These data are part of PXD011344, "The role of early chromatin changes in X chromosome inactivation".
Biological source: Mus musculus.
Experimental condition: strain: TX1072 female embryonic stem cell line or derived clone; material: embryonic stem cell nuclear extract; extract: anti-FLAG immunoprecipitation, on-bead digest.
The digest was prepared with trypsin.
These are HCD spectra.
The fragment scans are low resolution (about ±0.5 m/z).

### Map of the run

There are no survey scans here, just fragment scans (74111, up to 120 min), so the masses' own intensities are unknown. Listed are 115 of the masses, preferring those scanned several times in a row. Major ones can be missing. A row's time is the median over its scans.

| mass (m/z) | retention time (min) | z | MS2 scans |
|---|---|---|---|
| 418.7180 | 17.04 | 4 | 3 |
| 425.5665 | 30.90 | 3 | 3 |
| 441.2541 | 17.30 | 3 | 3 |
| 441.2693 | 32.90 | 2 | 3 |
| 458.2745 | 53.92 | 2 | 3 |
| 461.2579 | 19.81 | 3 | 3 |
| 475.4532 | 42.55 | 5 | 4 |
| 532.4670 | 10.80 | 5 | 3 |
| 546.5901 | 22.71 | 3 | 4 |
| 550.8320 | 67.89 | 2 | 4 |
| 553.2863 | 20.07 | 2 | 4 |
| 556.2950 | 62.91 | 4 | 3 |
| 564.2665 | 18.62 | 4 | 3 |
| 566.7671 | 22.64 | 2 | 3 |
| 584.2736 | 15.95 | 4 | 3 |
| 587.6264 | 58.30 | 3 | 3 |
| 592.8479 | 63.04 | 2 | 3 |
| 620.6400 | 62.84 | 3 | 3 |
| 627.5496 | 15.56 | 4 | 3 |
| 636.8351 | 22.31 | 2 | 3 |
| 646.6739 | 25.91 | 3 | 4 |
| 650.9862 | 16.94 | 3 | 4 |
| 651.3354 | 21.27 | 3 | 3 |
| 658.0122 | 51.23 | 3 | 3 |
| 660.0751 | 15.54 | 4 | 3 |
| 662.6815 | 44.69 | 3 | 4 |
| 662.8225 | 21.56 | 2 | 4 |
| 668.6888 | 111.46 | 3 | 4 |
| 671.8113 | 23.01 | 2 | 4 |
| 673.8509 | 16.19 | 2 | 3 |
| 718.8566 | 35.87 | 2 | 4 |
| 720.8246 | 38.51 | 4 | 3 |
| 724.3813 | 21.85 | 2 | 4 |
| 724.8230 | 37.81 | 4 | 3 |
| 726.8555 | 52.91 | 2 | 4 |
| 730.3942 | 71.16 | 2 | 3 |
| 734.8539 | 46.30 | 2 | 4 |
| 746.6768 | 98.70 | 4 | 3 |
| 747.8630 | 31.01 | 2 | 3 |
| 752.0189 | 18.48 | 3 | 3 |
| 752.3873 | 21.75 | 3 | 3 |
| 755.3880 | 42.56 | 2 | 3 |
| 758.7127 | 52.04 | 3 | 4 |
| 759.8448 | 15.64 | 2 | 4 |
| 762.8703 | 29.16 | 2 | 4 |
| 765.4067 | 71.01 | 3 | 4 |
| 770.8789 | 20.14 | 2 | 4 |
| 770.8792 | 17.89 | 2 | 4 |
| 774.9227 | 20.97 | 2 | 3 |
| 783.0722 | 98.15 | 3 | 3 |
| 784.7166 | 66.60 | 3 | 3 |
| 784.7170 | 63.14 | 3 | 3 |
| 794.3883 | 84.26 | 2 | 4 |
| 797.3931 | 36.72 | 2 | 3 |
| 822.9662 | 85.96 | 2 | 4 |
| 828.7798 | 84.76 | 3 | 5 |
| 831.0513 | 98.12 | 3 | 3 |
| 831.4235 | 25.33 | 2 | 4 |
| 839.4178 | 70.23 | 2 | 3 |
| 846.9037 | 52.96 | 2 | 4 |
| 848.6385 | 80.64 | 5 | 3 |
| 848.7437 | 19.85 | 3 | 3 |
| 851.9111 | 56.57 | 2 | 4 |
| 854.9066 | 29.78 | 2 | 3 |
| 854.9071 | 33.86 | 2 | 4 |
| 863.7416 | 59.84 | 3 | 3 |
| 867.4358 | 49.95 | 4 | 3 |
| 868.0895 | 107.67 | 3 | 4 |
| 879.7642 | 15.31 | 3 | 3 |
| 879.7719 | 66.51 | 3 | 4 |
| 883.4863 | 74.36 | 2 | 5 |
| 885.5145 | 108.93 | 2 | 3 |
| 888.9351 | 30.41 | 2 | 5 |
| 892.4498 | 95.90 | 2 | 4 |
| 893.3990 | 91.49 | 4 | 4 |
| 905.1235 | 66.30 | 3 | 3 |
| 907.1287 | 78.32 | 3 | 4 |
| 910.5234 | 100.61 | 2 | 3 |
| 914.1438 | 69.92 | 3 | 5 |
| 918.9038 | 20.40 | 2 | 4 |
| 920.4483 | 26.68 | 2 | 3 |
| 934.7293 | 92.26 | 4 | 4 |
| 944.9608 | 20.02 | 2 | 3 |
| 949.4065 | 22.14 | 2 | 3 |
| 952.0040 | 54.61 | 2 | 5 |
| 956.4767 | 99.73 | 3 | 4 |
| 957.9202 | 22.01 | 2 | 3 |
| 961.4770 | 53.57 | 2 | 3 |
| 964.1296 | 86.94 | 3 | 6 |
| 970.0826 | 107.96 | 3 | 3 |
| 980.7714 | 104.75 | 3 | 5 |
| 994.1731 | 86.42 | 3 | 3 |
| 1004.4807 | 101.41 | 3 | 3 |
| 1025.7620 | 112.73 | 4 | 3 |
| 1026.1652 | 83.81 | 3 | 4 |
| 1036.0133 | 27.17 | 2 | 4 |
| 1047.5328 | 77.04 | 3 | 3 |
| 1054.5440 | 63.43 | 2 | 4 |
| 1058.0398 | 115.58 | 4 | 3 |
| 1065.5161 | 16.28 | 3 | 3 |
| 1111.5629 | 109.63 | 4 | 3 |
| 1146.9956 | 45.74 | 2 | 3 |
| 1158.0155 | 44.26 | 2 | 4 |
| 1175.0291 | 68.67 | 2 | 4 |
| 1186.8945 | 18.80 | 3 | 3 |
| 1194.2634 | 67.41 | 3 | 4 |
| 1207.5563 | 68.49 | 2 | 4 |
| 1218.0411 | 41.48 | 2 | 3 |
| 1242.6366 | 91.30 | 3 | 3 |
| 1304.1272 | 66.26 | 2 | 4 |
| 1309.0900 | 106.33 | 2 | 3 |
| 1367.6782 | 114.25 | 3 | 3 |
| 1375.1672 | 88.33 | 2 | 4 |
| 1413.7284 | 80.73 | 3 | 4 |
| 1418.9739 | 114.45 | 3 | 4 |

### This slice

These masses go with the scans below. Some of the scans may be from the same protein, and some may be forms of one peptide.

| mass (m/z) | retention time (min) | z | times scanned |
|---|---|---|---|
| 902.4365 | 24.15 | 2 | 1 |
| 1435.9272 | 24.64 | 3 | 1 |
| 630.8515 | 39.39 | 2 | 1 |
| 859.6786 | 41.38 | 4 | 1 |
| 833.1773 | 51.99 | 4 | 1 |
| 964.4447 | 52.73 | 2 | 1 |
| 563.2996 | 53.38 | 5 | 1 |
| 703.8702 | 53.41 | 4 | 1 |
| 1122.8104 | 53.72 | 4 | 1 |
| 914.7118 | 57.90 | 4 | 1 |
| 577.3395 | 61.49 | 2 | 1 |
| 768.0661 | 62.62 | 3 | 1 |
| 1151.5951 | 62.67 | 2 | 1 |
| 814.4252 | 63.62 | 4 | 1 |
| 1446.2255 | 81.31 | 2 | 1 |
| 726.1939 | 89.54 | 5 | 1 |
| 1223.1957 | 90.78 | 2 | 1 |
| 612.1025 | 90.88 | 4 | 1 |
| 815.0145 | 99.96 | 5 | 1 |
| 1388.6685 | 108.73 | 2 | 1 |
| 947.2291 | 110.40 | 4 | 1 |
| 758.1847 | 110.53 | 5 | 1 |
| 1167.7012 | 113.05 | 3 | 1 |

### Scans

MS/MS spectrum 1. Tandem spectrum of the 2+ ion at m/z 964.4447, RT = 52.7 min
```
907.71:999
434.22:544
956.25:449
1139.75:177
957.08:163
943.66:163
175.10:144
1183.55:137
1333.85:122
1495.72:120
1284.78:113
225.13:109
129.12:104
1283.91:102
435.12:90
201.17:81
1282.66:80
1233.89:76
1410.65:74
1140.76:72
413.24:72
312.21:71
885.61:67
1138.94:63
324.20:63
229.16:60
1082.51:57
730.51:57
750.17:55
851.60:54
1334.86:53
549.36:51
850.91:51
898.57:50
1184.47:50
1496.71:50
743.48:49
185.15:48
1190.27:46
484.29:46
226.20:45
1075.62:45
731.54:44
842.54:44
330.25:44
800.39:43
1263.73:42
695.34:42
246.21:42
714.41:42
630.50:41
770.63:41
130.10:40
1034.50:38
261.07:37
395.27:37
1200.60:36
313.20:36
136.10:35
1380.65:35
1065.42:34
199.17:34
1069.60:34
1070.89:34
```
Putative IDs: no confident match

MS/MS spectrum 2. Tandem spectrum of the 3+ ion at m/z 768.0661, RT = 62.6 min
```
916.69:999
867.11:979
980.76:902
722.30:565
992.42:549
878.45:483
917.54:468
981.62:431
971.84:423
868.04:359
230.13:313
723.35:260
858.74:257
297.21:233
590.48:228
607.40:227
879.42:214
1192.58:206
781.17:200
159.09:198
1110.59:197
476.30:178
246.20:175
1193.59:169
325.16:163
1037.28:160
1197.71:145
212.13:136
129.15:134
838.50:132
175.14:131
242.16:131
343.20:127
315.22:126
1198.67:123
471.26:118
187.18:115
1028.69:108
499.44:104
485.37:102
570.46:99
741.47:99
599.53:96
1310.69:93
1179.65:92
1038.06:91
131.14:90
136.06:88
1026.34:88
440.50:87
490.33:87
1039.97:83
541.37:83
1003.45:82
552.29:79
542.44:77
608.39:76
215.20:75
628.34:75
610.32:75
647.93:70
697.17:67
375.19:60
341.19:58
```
Putative IDs:
#1 AGTLQVGDRVLSINGVDMTEAR	99%
From: Protein scribble homolog (Scrib, Q80U72)
Explained peaks: 175.14 is y1, 246.20 is y2, 375.19 is y3, 476.30 is y4, 607.40 is y5, 722.30 is y6, 878.45 is y8, 992.42 is y9, 1192.58 is y11, 781.17 is y14 2+, 838.50 is y15 2+, 867.11 is y16 2+, 916.69 is y17 2+, 980.76 is y18 2+, 1037.28 is y19 2+, 129.15 is b2, 230.13 is b3, 343.20 is b4, 471.26 is b5, 570.46 is b6, 499.44 is b10 2+, 1110.59 is b11, 1197.71 is b12, 599.53 is b12 2+, 1310.69 is b13, 741.47 is b15 2+, 212.13 is b3-H2O, 325.16 is b4-H2O, 552.29 is b6-H2O, 610.32 is b7-NH3, 1179.65 is b12-H2O, 590.48 is b12-H2O 2+, 315.22 is a4, 608.39 is y5 M+1, 723.35 is y6 M+1, 879.42 is y8 M+1, 1193.59 is y11 M+1, 1198.67 is b12 M+1

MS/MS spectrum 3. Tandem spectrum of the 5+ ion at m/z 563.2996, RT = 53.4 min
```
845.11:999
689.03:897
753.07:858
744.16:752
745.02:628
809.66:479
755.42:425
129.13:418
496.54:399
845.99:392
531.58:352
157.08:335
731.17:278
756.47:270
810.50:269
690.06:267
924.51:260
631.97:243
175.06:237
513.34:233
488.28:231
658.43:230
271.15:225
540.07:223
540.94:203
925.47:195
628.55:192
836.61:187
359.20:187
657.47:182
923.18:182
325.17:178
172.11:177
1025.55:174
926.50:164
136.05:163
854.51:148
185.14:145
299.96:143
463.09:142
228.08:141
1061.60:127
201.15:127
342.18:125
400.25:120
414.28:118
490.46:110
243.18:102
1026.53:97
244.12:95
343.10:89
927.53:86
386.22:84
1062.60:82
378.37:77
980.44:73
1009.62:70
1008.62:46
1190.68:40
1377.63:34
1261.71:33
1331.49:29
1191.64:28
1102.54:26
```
Putative IDs:
#1 VGDKLLEVNGVALQDAEHHEAVEALR	99%
From: Protein scribble homolog (Scrib, Q80U72)
Explained peaks: 175.06 is y1, 359.20 is y3, 488.28 is y4, 658.43 is y6, 924.51 is y8, 1061.60 is y9, 531.58 is y9 2+, 1190.68 is y10, 1261.71 is y11, 689.03 is y12 2+, 753.07 is y13 2+, 809.66 is y14 2+, 540.07 is y14 3+, 845.11 is y15 2+, 923.18 is y17 2+, 980.44 is y18 2+, 157.08 is b2, 400.25 is b4, 513.34 is b5, 755.42 is b7, 378.37 is b7 2+, 854.51 is b8, 1025.55 is b10, 271.15 is y2-NH3, 342.18 is y3-NH3, 1008.62 is b10-NH3, 129.13 is a2, 756.47 is b7 M+1, 925.47 is y8 M+1, 1026.53 is b10 M+1, 1062.60 is y9 M+1, 1191.64 is y10 M+1

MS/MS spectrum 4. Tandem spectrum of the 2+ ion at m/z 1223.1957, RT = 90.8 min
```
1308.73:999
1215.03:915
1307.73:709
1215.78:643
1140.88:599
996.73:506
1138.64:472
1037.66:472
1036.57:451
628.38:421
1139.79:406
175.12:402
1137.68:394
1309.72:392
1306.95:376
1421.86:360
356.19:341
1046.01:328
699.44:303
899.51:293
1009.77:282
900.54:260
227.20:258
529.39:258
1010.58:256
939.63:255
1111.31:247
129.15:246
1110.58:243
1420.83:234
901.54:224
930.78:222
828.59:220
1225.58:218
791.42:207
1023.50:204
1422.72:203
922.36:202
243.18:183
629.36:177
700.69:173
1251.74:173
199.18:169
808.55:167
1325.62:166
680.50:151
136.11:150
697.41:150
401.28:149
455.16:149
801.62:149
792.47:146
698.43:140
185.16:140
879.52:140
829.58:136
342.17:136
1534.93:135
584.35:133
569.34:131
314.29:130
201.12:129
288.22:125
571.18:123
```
Putative IDs:
#1 LLEVNQQSLLGLTHAEAVQLLR	99%
From: Protein scribble homolog (Scrib, Q80U72)
Explained peaks: 175.12 is y1, 288.22 is y2, 401.28 is y3, 529.39 is y4, 628.38 is y5, 699.44 is y6, 828.59 is y7, 899.51 is y8, 1036.57 is y9, 1137.68 is y10, 1307.73 is y12, 1420.83 is y13, 1046.01 is y19 2+, 227.20 is b2, 356.19 is b3, 455.16 is b4, 569.34 is b5, 697.41 is b6, 1138.64 is b10, 1308.73 is b12, 680.50 is b6-NH3, 808.55 is b7-NH3, 199.18 is a2, 1110.58 is a10 or y20 2+, 1215.03 is precursor-NH3 2+, 629.36 is y5 M+1, 829.58 is y7 M+1, 1139.79 is b10 M+1, 1309.72 is b12 M+1

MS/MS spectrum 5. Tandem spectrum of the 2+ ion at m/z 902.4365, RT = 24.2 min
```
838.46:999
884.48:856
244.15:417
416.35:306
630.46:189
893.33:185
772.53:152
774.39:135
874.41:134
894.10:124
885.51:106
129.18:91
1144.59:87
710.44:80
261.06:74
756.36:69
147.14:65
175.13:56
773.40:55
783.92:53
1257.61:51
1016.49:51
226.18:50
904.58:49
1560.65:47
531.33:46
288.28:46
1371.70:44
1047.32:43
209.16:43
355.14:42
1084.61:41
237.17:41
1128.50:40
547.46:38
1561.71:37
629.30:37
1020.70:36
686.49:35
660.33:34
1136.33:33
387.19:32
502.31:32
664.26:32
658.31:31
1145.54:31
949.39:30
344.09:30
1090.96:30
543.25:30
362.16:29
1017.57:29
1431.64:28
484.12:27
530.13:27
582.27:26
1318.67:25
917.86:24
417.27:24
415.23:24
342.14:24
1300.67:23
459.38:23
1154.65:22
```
Putative IDs:
#1 METANLQDDRSGLEPK	90%
From: PHD finger protein 3 (Phf3, B2RQG2)
Explained peaks: 147.14 is y1, 244.15 is y2, 543.25 is y5, 630.46 is y6, 1016.49 is y9, 1144.59 is y10, 1257.61 is y11, 629.30 is y11 2+, 1371.70 is y12, 686.49 is y12 2+, 772.53 is y14 2+, 261.06 is b2, 362.16 is b3, 660.33 is b6, 1318.67 is b12, 1431.64 is b13, 1560.65 is b14, 129.18 is y1-H2O, 226.18 is y2-H2O, 355.14 is y3-H2O, 884.48 is y8-NH3, 344.09 is b3-H2O, 415.23 is b4-H2O, 530.13 is b5-NH3, 1300.67 is b12-H2O, 893.33 is precursor-H2O 2+, 885.51 is y8-NH3 M+1, 1017.57 is y9 M+1, 1145.54 is y10 M+1, 1561.71 is b14 M+1

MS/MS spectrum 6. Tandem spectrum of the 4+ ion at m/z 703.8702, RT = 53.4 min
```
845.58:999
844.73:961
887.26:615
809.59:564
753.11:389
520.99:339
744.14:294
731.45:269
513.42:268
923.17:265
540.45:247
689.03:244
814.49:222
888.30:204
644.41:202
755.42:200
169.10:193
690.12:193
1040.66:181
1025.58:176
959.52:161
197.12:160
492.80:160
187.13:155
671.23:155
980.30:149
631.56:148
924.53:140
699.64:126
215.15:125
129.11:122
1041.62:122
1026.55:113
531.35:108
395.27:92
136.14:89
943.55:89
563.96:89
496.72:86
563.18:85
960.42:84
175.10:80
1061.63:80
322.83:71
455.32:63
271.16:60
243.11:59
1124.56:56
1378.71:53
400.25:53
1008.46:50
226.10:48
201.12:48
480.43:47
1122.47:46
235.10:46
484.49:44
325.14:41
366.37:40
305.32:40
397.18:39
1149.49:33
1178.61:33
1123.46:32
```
Same neutral mass as scan 3, in a different charge state and at about the same time. The peaks in common include that scan's y9, y9 2+, y12 2+, y13 2+, y14 2+, y15 2+, y17 2+ and y18 2+.
Putative IDs:
#1 VGDKLLEVNGVALQDAEHHEAVEALR	98%
From: Protein scribble homolog (Scrib, Q80U72)
Explained peaks: 175.10 is y1, 924.53 is y8, 1061.63 is y9, 531.35 is y9 2+, 631.56 is y11 2+, 689.03 is y12 2+, 753.11 is y13 2+, 809.59 is y14 2+, 844.73 is y15 2+, 563.96 is y15 3+, 923.17 is y17 2+, 980.30 is y18 2+, 400.25 is b4, 755.42 is b7, 1025.58 is b10, 1124.56 is b11, 563.18 is b11 2+, 271.16 is y2-NH3, 1008.46 is b10-NH3, 1178.61 is b12-NH3, 129.11 is a2, 513.42 is b5 or b10 2+, 699.64 is precursor-H2O 4+, 1026.55 is b10 M+1

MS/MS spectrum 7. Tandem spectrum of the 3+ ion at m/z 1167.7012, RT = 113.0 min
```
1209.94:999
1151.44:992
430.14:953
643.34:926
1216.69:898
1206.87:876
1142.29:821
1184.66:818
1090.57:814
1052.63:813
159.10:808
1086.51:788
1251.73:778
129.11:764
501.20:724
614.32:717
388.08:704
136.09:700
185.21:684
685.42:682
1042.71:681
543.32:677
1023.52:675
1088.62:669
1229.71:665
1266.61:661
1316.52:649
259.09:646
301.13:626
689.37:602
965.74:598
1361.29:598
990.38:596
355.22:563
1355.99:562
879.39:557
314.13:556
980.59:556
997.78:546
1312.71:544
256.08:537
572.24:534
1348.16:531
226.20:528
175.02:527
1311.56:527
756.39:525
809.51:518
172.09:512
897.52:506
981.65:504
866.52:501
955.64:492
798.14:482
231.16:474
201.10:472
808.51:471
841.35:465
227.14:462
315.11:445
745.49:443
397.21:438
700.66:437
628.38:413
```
Putative IDs: unidentified

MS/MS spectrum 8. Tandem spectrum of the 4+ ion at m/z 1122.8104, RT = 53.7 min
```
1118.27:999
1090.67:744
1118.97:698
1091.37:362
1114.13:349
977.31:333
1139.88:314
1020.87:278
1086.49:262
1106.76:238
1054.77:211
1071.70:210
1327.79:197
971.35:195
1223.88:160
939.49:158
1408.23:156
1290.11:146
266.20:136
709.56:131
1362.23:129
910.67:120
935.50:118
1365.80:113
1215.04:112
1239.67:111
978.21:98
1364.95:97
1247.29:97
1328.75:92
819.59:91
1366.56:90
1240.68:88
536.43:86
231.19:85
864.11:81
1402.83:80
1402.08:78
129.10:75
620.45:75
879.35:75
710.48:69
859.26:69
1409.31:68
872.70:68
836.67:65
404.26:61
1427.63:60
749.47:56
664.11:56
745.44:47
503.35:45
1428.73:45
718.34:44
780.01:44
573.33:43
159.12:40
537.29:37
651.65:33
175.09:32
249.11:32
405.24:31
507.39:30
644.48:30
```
Putative IDs: not identified

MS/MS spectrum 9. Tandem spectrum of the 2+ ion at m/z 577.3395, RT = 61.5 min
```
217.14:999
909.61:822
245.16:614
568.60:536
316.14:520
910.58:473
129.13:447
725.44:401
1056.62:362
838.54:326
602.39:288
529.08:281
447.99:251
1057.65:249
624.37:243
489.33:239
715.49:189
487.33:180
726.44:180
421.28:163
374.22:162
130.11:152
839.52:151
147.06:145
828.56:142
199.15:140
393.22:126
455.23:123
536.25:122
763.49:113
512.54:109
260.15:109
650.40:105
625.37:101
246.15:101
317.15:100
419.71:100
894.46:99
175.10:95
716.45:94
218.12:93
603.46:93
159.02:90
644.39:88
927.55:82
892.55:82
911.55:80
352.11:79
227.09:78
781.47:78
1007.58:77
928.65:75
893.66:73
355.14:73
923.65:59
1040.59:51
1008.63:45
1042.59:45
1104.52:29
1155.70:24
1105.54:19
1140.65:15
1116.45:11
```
Putative IDs:
#1 PFALTHLNLK	99%
From: Protein scribble homolog (Scrib, Q80U72)
Explained peaks: 147.06 is y1, 260.15 is y2, 374.22 is y3, 487.33 is y4, 624.37 is y5, 725.44 is y6, 838.54 is y7, 419.71 is y7 2+, 909.61 is y8, 455.23 is y8 2+, 1056.62 is y9, 529.08 is y9 2+, 245.16 is b2, 316.14 is b3, 894.46 is b8, 447.99 is b8 2+, 1007.58 is b9, 129.13 is y1-H2O, 892.55 is y8-NH3, 227.09 is b2-H2O, 217.14 is a2, 568.60 is precursor-H2O 2+, 625.37 is y5 M+1, 726.44 is y6 M+1, 839.52 is y7 M+1, 910.58 is y8 M+1, 1008.63 is b9 M+1, 1057.65 is y9 M+1

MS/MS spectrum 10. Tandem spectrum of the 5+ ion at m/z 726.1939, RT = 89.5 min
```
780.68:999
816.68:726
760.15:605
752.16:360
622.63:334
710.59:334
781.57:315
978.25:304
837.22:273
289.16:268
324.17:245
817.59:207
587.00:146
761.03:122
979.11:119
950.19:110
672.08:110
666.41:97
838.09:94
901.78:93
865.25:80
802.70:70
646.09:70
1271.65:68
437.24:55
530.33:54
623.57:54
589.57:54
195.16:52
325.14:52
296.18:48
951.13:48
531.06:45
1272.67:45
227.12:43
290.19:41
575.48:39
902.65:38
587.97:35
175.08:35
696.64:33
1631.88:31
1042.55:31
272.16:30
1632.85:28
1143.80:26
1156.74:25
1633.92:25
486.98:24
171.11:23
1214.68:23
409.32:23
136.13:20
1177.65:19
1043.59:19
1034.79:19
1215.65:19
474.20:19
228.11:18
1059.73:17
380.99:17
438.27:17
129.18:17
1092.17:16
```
Putative IDs:
#1 LTNLNVDRNHLEVLPPEIGGCVALSVLSLRDNR	99%
From: Protein scribble homolog (Scrib, Q80U72)
Explained peaks: 175.08 is y1, 289.16 is y2, 437.24 is y7 2+, 486.98 is y8 2+, 530.33 is y9 2+, 587.00 is y10 2+, 622.63 is y11 2+, 672.08 is y12 2+, 752.16 is y14 2+, 780.68 is y15 2+, 837.22 is y16 2+, 901.78 is y17 2+, 950.19 is y18 2+, 666.41 is y19 3+, 1177.65 is b10, 589.57 is b10 2+, 646.09 is b11 2+, 710.59 is b12 2+, 1631.88 is b14, 816.68 is b14 2+, 865.25 is b15 2+, 978.25 is b17 2+, 272.16 is y2-NH3, 1042.55 is y9-NH3, 760.15 is b13 2+ or y6, 1043.59 is y9-NH3 M+1, 1632.85 is b14 M+1

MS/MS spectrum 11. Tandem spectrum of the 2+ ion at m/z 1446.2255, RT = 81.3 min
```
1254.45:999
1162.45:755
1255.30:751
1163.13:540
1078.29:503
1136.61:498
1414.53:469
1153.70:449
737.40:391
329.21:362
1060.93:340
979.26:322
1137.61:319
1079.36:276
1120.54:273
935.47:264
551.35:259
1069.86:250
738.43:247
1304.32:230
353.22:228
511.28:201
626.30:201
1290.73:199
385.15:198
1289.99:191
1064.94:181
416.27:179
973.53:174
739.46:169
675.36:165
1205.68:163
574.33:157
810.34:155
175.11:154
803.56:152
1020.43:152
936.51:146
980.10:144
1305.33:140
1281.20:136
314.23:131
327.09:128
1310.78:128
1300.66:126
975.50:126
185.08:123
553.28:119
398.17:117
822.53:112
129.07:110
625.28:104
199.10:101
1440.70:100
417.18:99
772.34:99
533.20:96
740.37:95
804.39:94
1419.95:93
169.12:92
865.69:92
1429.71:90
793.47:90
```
Putative IDs:
#1 LAEAPSPAPTPSPTPLEDFGLQTSASPGR	99%
From: Protein scribble homolog (Scrib, Q80U72)
Explained peaks: 175.11 is y1, 329.21 is y3, 416.27 is y4, 574.33 is y6, 675.36 is y7, 973.53 is y10, 1120.54 is y11, 979.26 is y19 2+, 1078.29 is y21 2+, 1162.45 is y23 2+, 1205.68 is y24 2+, 1254.45 is y25 2+, 185.08 is b2, 314.23 is b3, 385.15 is b4, 737.40 is b8, 935.47 is b10, 398.17 is y4-H2O, 551.35 is b6-H2O, 936.51 is b10 M+1

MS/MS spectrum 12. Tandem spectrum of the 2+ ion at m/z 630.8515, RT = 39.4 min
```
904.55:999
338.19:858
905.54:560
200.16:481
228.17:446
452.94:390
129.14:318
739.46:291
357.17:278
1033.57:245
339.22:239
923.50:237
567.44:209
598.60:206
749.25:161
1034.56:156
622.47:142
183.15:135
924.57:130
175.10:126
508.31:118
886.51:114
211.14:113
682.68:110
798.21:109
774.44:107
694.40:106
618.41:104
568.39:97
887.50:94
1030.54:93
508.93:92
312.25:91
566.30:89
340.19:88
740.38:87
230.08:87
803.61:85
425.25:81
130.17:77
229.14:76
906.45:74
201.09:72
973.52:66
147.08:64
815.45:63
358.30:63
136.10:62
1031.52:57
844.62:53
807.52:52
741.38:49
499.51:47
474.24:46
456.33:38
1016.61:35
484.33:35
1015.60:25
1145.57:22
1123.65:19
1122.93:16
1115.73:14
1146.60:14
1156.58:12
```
Putative IDs:
#1 NLEPLKLDYR	99%
From: Protein scribble homolog (Scrib, Q80U72)
Explained peaks: 175.10 is y1, 338.19 is y2, 566.30 is y4, 694.40 is y5, 807.52 is y6, 904.55 is y7, 452.94 is y7 2+, 1033.57 is y8, 228.17 is b2, 357.17 is b3, 567.44 is b5, 923.50 is b8, 886.51 is y7-H2O, 1015.60 is y8-H2O, 1016.61 is y8-NH3, 508.31 is y8-H2O 2+, 211.14 is b2-NH3, 200.16 is a2, 136.10 is Y immonium, 358.30 is b3 M+1, 568.39 is b5 M+1, 905.54 is y7 M+1, 924.57 is b8 M+1, 1034.56 is y8 M+1

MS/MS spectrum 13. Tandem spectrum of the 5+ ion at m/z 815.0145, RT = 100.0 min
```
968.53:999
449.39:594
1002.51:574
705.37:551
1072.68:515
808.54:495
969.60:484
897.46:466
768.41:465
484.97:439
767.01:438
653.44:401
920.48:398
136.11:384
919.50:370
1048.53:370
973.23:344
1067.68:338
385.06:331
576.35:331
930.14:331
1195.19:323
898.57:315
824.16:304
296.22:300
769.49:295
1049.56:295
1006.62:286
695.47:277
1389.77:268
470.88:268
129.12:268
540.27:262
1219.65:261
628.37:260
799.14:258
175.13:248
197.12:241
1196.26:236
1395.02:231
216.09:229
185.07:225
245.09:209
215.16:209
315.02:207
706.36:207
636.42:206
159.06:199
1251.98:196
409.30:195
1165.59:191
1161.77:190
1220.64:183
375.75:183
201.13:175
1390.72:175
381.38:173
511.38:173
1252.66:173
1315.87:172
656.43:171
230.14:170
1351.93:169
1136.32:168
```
Putative IDs:
#1 QRALALDEAVSQSAQITEFHDKIEPMLETLENLSSR via the M+1 peak	50%
#2 QRALALDEAVSQSAQ[+0.9840]ITEFHDKIEPMLETLENLSSR	30%
#3 QRALALDEAVSQ[+0.9840]SAQITEFHDKIEPMLETLENLSSR	15%
The 1 Da shift has two readings: isotope or deamidation.
From: Microtubule-actin crosslinking factor 1 (Macf1, A0A0A0MQH5)
Explained peaks under the best match: 175.13 is y1, 576.35 is y5, 705.37 is y6, 919.50 is y8, 1048.53 is y9, 1161.77 is y10, 695.47 is y12 2+, 1006.62 is y17 2+, 1195.19 is y20 2+, 1251.98 is y21 2+, 1315.87 is y22 2+, 1395.02 is y24 2+, 930.14 is y24 3+, 540.27 is b5, 653.44 is b6, 768.41 is b7, 385.06 is b7 2+, 897.46 is b8, 449.39 is b8 2+, 968.53 is b9, 484.97 is b9 2+, 1067.68 is b10, 245.09 is y2-NH3, 636.42 is b6-NH3, 1389.77 is y12 or b25 2+, 706.36 is y6 M+1, 769.49 is b7 M+1, 898.57 is b8 M+1, 969.60 is b9 M+1

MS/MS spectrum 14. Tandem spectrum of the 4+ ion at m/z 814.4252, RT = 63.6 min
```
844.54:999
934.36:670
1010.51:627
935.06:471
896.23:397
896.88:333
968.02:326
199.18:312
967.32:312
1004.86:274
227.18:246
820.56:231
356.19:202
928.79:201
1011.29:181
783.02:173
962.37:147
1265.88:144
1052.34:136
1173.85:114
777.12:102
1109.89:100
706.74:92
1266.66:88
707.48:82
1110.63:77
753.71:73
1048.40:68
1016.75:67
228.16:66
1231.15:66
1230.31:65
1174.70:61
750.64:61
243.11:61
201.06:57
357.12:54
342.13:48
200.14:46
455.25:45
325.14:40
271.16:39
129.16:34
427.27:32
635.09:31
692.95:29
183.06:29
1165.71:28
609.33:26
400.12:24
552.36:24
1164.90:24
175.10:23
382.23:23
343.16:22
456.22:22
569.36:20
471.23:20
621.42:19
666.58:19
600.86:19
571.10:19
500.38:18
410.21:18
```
Putative IDs:
#1 LLEVNGVALQDAEHHEAVEALRGAGAAVQMR	99%
From: Protein scribble homolog (Scrib, Q80U72)
Explained peaks: 175.10 is y1, 750.64 is y15 2+, 1052.34 is y20 2+, 1109.89 is y21 2+, 1173.85 is y22 2+, 783.02 is y22 3+, 1230.31 is y23 2+, 820.56 is y23 3+, 1265.88 is y24 2+, 844.54 is y24 3+, 896.23 is y26 3+, 934.36 is y27 3+, 967.32 is y28 3+, 1010.51 is y29 3+, 227.18 is b2, 356.19 is b3, 455.25 is b4, 569.36 is b5, 552.36 is b5-NH3, 609.33 is b6-NH3, 707.48 is b7-H2O, 199.18 is a2, 427.27 is a4, 357.12 is b3 M+1

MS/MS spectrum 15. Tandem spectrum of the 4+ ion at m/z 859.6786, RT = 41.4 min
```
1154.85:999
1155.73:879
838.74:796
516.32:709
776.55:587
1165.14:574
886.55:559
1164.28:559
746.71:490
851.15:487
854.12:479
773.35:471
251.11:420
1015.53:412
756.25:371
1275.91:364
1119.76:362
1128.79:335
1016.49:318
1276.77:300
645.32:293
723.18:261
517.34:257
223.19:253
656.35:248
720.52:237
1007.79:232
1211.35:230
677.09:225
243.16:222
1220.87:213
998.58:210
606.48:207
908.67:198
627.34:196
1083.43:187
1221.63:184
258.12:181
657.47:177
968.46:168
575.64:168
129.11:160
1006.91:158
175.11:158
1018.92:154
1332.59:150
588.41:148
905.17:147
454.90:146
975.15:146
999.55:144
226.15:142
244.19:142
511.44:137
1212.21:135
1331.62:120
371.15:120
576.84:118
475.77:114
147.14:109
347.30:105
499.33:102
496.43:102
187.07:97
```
Putative IDs:
#1 ITHKGEIEIESDAPMKEQEAAIEIQEPSANK	99%
From: PHD finger protein 3 (Phf3, B2RQG2)
Explained peaks: 147.14 is y1, 516.32 is y5, 645.32 is y6, 773.35 is y7, 886.55 is y8, 1015.53 is y9, 1128.79 is y10, 454.90 is b8 2+, 511.44 is b9 2+, 677.09 is b12 2+, 1018.92 is b18 2+, 1083.43 is b19 2+, 746.71 is b20 3+, 1154.85 is b21 2+, 1211.35 is b22 2+, 1275.91 is b23 2+, 851.15 is b23 3+, 1332.59 is b24 2+, 129.11 is y1-H2O, 243.16 is y2-H2O, 627.34 is y6-H2O, 187.07 is a2, 1006.91 is y18 2+ or b27 3+, 517.34 is y5 M+1, 1016.49 is y9 M+1

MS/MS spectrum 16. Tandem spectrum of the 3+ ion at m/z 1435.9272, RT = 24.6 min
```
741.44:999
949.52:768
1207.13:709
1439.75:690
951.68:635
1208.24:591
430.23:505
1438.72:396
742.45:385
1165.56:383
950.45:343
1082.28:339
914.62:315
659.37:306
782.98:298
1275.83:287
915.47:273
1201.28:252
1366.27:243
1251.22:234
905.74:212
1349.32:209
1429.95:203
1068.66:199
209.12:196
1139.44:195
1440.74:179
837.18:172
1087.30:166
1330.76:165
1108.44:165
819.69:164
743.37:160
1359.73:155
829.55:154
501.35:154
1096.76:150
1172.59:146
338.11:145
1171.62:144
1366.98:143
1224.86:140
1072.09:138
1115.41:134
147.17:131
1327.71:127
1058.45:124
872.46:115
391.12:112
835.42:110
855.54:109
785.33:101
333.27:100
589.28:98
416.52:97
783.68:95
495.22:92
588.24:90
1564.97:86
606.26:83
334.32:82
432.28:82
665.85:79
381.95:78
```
Putative IDs:
#1 AHEEEEEEEEEN[+0.9840]RDEEEGEATTEEDDKEEAVASAPSVK	25%
#2 AHEEEEEEEEENRDEEEGEATTEEDDKEEAVASAPSVK via the M+1 peak	10%
#3 something unlisted	65%
From: Protein scribble homolog (Scrib, Q80U72), if the peptide is right
Explained peaks under the best match: 147.17 is y1, 333.27 is y3, 430.23 is y4, 501.35 is y5, 588.24 is y6, 659.37 is y7, 829.55 is y9, 1330.76 is y13, 665.85 is y13 2+, 1082.28 is y21 2+, 1275.83 is y24 2+, 209.12 is b2, 338.11 is b3, 1165.56 is b19 2+, 1201.28 is b20 2+, 741.44 is y8-NH3, 1366.98 is b23 2+ or y36 3+, 1429.95 is precursor-H2O 3+, 742.45 is y8-NH3 M+1

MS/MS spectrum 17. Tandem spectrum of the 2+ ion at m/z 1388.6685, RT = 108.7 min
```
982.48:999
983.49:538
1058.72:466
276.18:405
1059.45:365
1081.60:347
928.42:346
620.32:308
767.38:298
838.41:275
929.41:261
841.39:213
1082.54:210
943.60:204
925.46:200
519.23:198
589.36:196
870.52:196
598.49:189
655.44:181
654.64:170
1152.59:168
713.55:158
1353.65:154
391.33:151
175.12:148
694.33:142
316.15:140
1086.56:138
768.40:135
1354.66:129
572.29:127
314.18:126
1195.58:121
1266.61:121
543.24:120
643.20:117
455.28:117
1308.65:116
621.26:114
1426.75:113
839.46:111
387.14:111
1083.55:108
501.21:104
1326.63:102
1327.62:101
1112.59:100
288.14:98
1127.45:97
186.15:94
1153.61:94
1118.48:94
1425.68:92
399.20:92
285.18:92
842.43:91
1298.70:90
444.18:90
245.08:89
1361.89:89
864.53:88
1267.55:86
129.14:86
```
Putative IDs: no reliable match

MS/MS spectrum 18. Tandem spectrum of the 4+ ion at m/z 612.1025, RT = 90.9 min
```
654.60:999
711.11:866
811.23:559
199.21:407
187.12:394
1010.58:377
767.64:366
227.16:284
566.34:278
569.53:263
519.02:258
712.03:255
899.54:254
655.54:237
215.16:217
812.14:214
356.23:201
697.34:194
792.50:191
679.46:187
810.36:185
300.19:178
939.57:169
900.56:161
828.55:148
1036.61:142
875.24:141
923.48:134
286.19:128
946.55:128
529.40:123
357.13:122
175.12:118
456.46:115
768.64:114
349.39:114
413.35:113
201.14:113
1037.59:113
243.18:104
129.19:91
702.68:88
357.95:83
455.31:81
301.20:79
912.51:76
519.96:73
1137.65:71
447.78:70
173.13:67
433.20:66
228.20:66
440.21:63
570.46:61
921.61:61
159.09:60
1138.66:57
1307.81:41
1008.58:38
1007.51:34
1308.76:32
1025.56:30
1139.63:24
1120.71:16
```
The same neutral mass as scan 4, in a different charge state and at about the same time. The peaks in common include that scan's b10, y1, y4, y7, y8, y9, y10 and y12.
Putative IDs:
#1 LLEVNQQSLLGLTHAEAVQLLR	99%
From: Protein scribble homolog (Scrib, Q80U72)
Explained peaks: 175.12 is y1, 201.14 is y3 2+, 529.40 is y4, 828.55 is y7, 899.54 is y8, 1036.61 is y9, 519.02 is y9 2+, 1137.65 is y10, 1307.81 is y12, 654.60 is y12 2+, 711.11 is y13 2+, 767.64 is y14 2+, 811.23 is y15 2+, 875.24 is y16 2+, 227.16 is b2, 356.23 is b3, 455.31 is b4, 697.34 is b6, 349.39 is b6 2+, 413.35 is b7 2+, 912.51 is b8, 1025.56 is b9, 1138.66 is b10, 679.46 is b6-H2O, 1007.51 is b9-H2O, 1008.58 is b9-NH3, 199.21 is a2, 569.53 is y10 2+ or b5, 900.56 is y8 M+1, 1037.59 is y9 M+1, 1139.63 is b10 M+1

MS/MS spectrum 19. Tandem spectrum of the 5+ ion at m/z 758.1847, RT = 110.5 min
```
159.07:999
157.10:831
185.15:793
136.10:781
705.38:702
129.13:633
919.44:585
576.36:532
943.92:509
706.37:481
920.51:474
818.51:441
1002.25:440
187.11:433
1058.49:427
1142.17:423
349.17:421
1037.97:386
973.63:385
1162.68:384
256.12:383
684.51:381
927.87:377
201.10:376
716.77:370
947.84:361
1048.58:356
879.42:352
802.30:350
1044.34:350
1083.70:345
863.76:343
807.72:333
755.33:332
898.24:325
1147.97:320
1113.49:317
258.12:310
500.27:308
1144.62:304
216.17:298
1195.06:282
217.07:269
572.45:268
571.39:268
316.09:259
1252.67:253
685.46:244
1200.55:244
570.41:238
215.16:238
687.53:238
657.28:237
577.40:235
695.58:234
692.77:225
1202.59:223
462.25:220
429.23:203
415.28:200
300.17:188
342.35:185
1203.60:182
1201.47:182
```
Putative IDs:
#1 ALALDEAVSQSAQITEFHDKIEPMLETLENLSSR via the M+1 peak	90%
From: Microtubule-actin crosslinking factor 1 (Macf1, A0A0A0MQH5)
Explained peaks: 349.17 is y3, 462.25 is y4, 576.36 is y5, 705.38 is y6, 818.51 is y7, 919.44 is y8, 1048.58 is y9, 695.58 is y12 2+, 1144.62 is y19 2+, 1195.06 is y20 2+, 185.15 is b2, 256.12 is b3, 684.51 is b7, 157.10 is y1-H2O or a2, 577.40 is y5 M+1

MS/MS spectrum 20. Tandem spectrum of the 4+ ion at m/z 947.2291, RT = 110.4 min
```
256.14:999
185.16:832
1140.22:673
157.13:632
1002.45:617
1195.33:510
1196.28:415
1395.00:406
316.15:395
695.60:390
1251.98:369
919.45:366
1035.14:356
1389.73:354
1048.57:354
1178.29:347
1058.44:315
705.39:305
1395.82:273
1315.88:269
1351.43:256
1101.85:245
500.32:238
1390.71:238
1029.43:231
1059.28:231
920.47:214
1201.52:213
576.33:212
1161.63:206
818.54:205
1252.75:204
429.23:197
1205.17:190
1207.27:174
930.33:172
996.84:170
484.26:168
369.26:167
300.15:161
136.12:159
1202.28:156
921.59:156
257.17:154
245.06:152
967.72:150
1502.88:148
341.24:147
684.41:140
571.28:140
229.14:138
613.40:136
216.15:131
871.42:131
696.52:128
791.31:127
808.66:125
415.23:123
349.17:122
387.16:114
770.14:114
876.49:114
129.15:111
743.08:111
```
Putative IDs:
#1 ALALDEAVSQSAQITEFHDKIEPMLETLENLSSR	99%
From: Microtubule-actin crosslinking factor 1 (Macf1, A0A0A0MQH5)
Explained peaks: 349.17 is y3, 576.33 is y5, 705.39 is y6, 818.54 is y7, 919.45 is y8, 1048.57 is y9, 1161.63 is y10, 1389.73 is y12, 695.60 is y12 2+, 1195.33 is y20 2+, 1251.98 is y21 2+, 1315.88 is y22 2+, 1351.43 is y23 2+, 1395.00 is y24 2+, 930.33 is y24 3+, 1035.14 is y27 3+, 1101.85 is y29 3+, 1140.22 is y30 3+, 1201.52 is y32 3+, 185.16 is b2, 256.14 is b3, 369.26 is b4, 484.26 is b5, 613.40 is b6, 684.41 is b7, 245.06 is y2-NH3, 341.24 is a4, 157.13 is a2 or y1-H2O, 920.47 is y8 M+1, 1390.71 is y12 M+1

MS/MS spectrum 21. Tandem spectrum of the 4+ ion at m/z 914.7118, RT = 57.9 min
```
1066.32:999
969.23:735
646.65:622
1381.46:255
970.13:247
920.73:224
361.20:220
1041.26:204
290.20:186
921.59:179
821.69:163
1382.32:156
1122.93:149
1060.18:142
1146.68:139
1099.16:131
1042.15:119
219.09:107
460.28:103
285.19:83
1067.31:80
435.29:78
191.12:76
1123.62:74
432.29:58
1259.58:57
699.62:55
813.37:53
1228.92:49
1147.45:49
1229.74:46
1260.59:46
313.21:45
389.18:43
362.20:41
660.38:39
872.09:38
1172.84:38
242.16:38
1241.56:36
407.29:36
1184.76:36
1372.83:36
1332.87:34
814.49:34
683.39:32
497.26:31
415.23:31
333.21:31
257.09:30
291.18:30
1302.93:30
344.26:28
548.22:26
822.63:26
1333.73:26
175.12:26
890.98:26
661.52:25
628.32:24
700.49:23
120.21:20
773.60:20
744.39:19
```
Putative IDs:
#1 AFAAVPTVHPPENSATQPPTPGPAASPEQLSFRER via the M+1 peak	65%
#2 AFAAVPTVHPPEN[+0.9840]SATQPPTPGPAASPEQLSFRER	10%
#3 AFAAVPTVHPPENSATQ[+0.9840]PPTPGPAASPEQLSFRER	5%
#4 something unlisted	20%
From: Protein scribble homolog (Scrib, Q80U72)
Explained peaks under the best match: 175.12 is y1, 660.38 is y11 2+, 821.69 is y15 2+, 872.09 is y16 2+, 920.73 is y17 2+, 969.23 is y18 2+, 646.65 is y18 3+, 1332.87 is y25 2+, 1381.46 is y26 2+, 1066.32 is y30 3+, 1099.16 is y31 3+, 1122.93 is y32 3+, 1146.68 is y33 3+, 219.09 is b2, 290.20 is b3, 361.20 is b4, 191.12 is a2, 333.21 is a4, 432.29 is a5, 460.28 is y3 or b5, 1060.18 is y30-H2O 3+ or y30-NH3 3+, 120.21 is F immonium, 362.20 is b4 M+1

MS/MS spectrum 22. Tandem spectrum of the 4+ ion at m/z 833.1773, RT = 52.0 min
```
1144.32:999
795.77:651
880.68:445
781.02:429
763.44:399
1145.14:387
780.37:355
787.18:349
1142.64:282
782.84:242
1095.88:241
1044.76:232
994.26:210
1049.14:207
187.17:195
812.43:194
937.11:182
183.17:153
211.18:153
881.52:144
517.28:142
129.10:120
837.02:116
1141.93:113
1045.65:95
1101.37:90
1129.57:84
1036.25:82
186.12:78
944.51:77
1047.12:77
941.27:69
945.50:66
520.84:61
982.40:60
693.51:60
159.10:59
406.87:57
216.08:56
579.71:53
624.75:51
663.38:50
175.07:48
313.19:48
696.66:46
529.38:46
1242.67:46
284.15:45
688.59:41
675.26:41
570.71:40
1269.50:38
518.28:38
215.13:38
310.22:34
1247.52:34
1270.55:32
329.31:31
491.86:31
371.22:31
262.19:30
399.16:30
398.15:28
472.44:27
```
Putative IDs:
#1 GKPPDVSTEAFLTNLSIPSKQEESVENKER	98%
From: PHD finger protein 3 (Phf3, B2RQG2)
Explained peaks: 175.07 is y1, 675.26 is y5, 1247.52 is y10, 688.59 is y11 2+, 780.37 is y13 2+, 837.02 is y14 2+, 880.68 is y15 2+, 937.11 is y16 2+, 994.26 is y17 2+, 1044.76 is y18 2+, 1049.14 is y28 3+, 186.12 is b2, 982.40 is b10, 491.86 is b10 2+, 1129.57 is b11, 1242.67 is b12, 781.02 is b22 3+

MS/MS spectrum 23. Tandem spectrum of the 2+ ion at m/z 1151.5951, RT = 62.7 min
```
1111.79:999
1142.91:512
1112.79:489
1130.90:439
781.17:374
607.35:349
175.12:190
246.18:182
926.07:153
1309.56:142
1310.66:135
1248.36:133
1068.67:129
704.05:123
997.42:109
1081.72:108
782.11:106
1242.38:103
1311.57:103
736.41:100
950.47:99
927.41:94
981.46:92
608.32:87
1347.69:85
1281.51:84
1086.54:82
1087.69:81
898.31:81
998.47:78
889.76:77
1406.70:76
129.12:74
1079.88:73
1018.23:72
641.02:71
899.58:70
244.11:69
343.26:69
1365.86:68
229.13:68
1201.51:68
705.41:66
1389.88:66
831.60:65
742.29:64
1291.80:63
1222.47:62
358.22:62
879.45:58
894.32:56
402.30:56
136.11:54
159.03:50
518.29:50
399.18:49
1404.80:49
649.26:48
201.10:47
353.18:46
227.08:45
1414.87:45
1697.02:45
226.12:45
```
The same neutral mass as scan 2, at another charge and at about the same time. Recurring here: that scan's b2, b4, y1, y2, y5 and y14 2+.
Putative IDs:
#1 AGTLQVGDRVLSINGVDMTEAR	90%
From: Protein scribble homolog (Scrib, Q80U72)
Explained peaks: 175.12 is y1, 246.18 is y2, 607.35 is y5, 1404.80 is y13, 781.17 is y14 2+, 129.12 is b2, 343.26 is b4, 742.29 is b8, 898.31 is b9, 997.42 is b10, 229.13 is y2-NH3, 358.22 is y3-NH3, 705.41 is y6-NH3, 1406.70 is b14-H2O, 1142.91 is precursor-H2O 2+, 608.32 is y5 M+1, 998.47 is b10 M+1

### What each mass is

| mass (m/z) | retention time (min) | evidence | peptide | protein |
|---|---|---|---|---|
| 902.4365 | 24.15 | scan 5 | METANLQDDRSGLEPK | Phf3 |
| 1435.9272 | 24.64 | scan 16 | AHEEEEEEEEEN[+0.9840]RDEEEGEATTEEDDKEEAVASAPSVK (only a guess) | Scrib, if the peptide is right |
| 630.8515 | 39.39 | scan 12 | NLEPLKLDYR | Scrib |
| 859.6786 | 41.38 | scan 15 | ITHKGEIEIESDAPMKEQEAAIEIQEPSANK | Phf3 |
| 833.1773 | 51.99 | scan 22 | GKPPDVSTEAFLTNLSIPSKQEESVENKER | Phf3 |
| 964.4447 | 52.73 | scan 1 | not assigned | - |
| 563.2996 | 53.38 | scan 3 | VGDKLLEVNGVALQDAEHHEAVEALR | Scrib |
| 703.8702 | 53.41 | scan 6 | VGDKLLEVNGVALQDAEHHEAVEALR | Scrib |
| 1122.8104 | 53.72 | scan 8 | not assigned | - |
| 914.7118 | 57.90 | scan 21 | AFAAVPTVHPPENSATQPPTPGPAASPEQLSFRER via the M+1 peak (modification uncertain) | Scrib |
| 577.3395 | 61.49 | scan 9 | PFALTHLNLK | Scrib |
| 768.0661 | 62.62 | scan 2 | AGTLQVGDRVLSINGVDMTEAR | Scrib |
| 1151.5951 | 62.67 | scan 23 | AGTLQVGDRVLSINGVDMTEAR | Scrib |
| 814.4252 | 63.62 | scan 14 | LLEVNGVALQDAEHHEAVEALRGAGAAVQMR | Scrib |
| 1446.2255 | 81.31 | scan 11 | LAEAPSPAPTPSPTPLEDFGLQTSASPGR | Scrib |
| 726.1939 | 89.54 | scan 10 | LTNLNVDRNHLEVLPPEIGGCVALSVLSLRDNR | Scrib |
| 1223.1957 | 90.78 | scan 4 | LLEVNQQSLLGLTHAEAVQLLR | Scrib |
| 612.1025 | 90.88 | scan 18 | LLEVNQQSLLGLTHAEAVQLLR | Scrib |
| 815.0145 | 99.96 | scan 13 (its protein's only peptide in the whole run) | QRALALDEAVSQSAQITEFHDKIEPMLETLENLSSR via the M+1 peak (uncertain) | Macf1 (rests on one peptide) |
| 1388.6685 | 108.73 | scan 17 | not assigned | - |
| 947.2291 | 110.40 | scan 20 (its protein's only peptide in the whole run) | ALALDEAVSQSAQITEFHDKIEPMLETLENLSSR | Macf1 (rests on one peptide) |
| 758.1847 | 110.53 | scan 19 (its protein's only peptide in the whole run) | ALALDEAVSQSAQITEFHDKIEPMLETLENLSSR via the M+1 peak | Macf1 (rests on one peptide) |
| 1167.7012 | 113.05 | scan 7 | not assigned | - |

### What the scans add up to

- Scans 2, 3, 4, 6, 9, 10, 11, 12, 14, 18, 21 and 23: 9 peptides of Protein scribble homolog (Scrib, Q80U72). These scans cover residues 314-346, 374-383, 762-796, 892-913, 1143-1164, 1246-1255, 1334-1368 and 1546-1574 of its 1665 residues. Scan 16 may belong here too.
- Scans 5, 15 and 22: 3 peptides of PHD finger protein 3 (Phf3, B2RQG2). These scans cover residues 447-462, 1032-1062 and 1540-1569 of its 2025 residues.
- Scans 13, 19 and 20: 2 peptides of Microtubule-actin crosslinking factor 1 (Macf1, A0A0A0MQH5). These scans cover residues 132-167 of its 369 residues.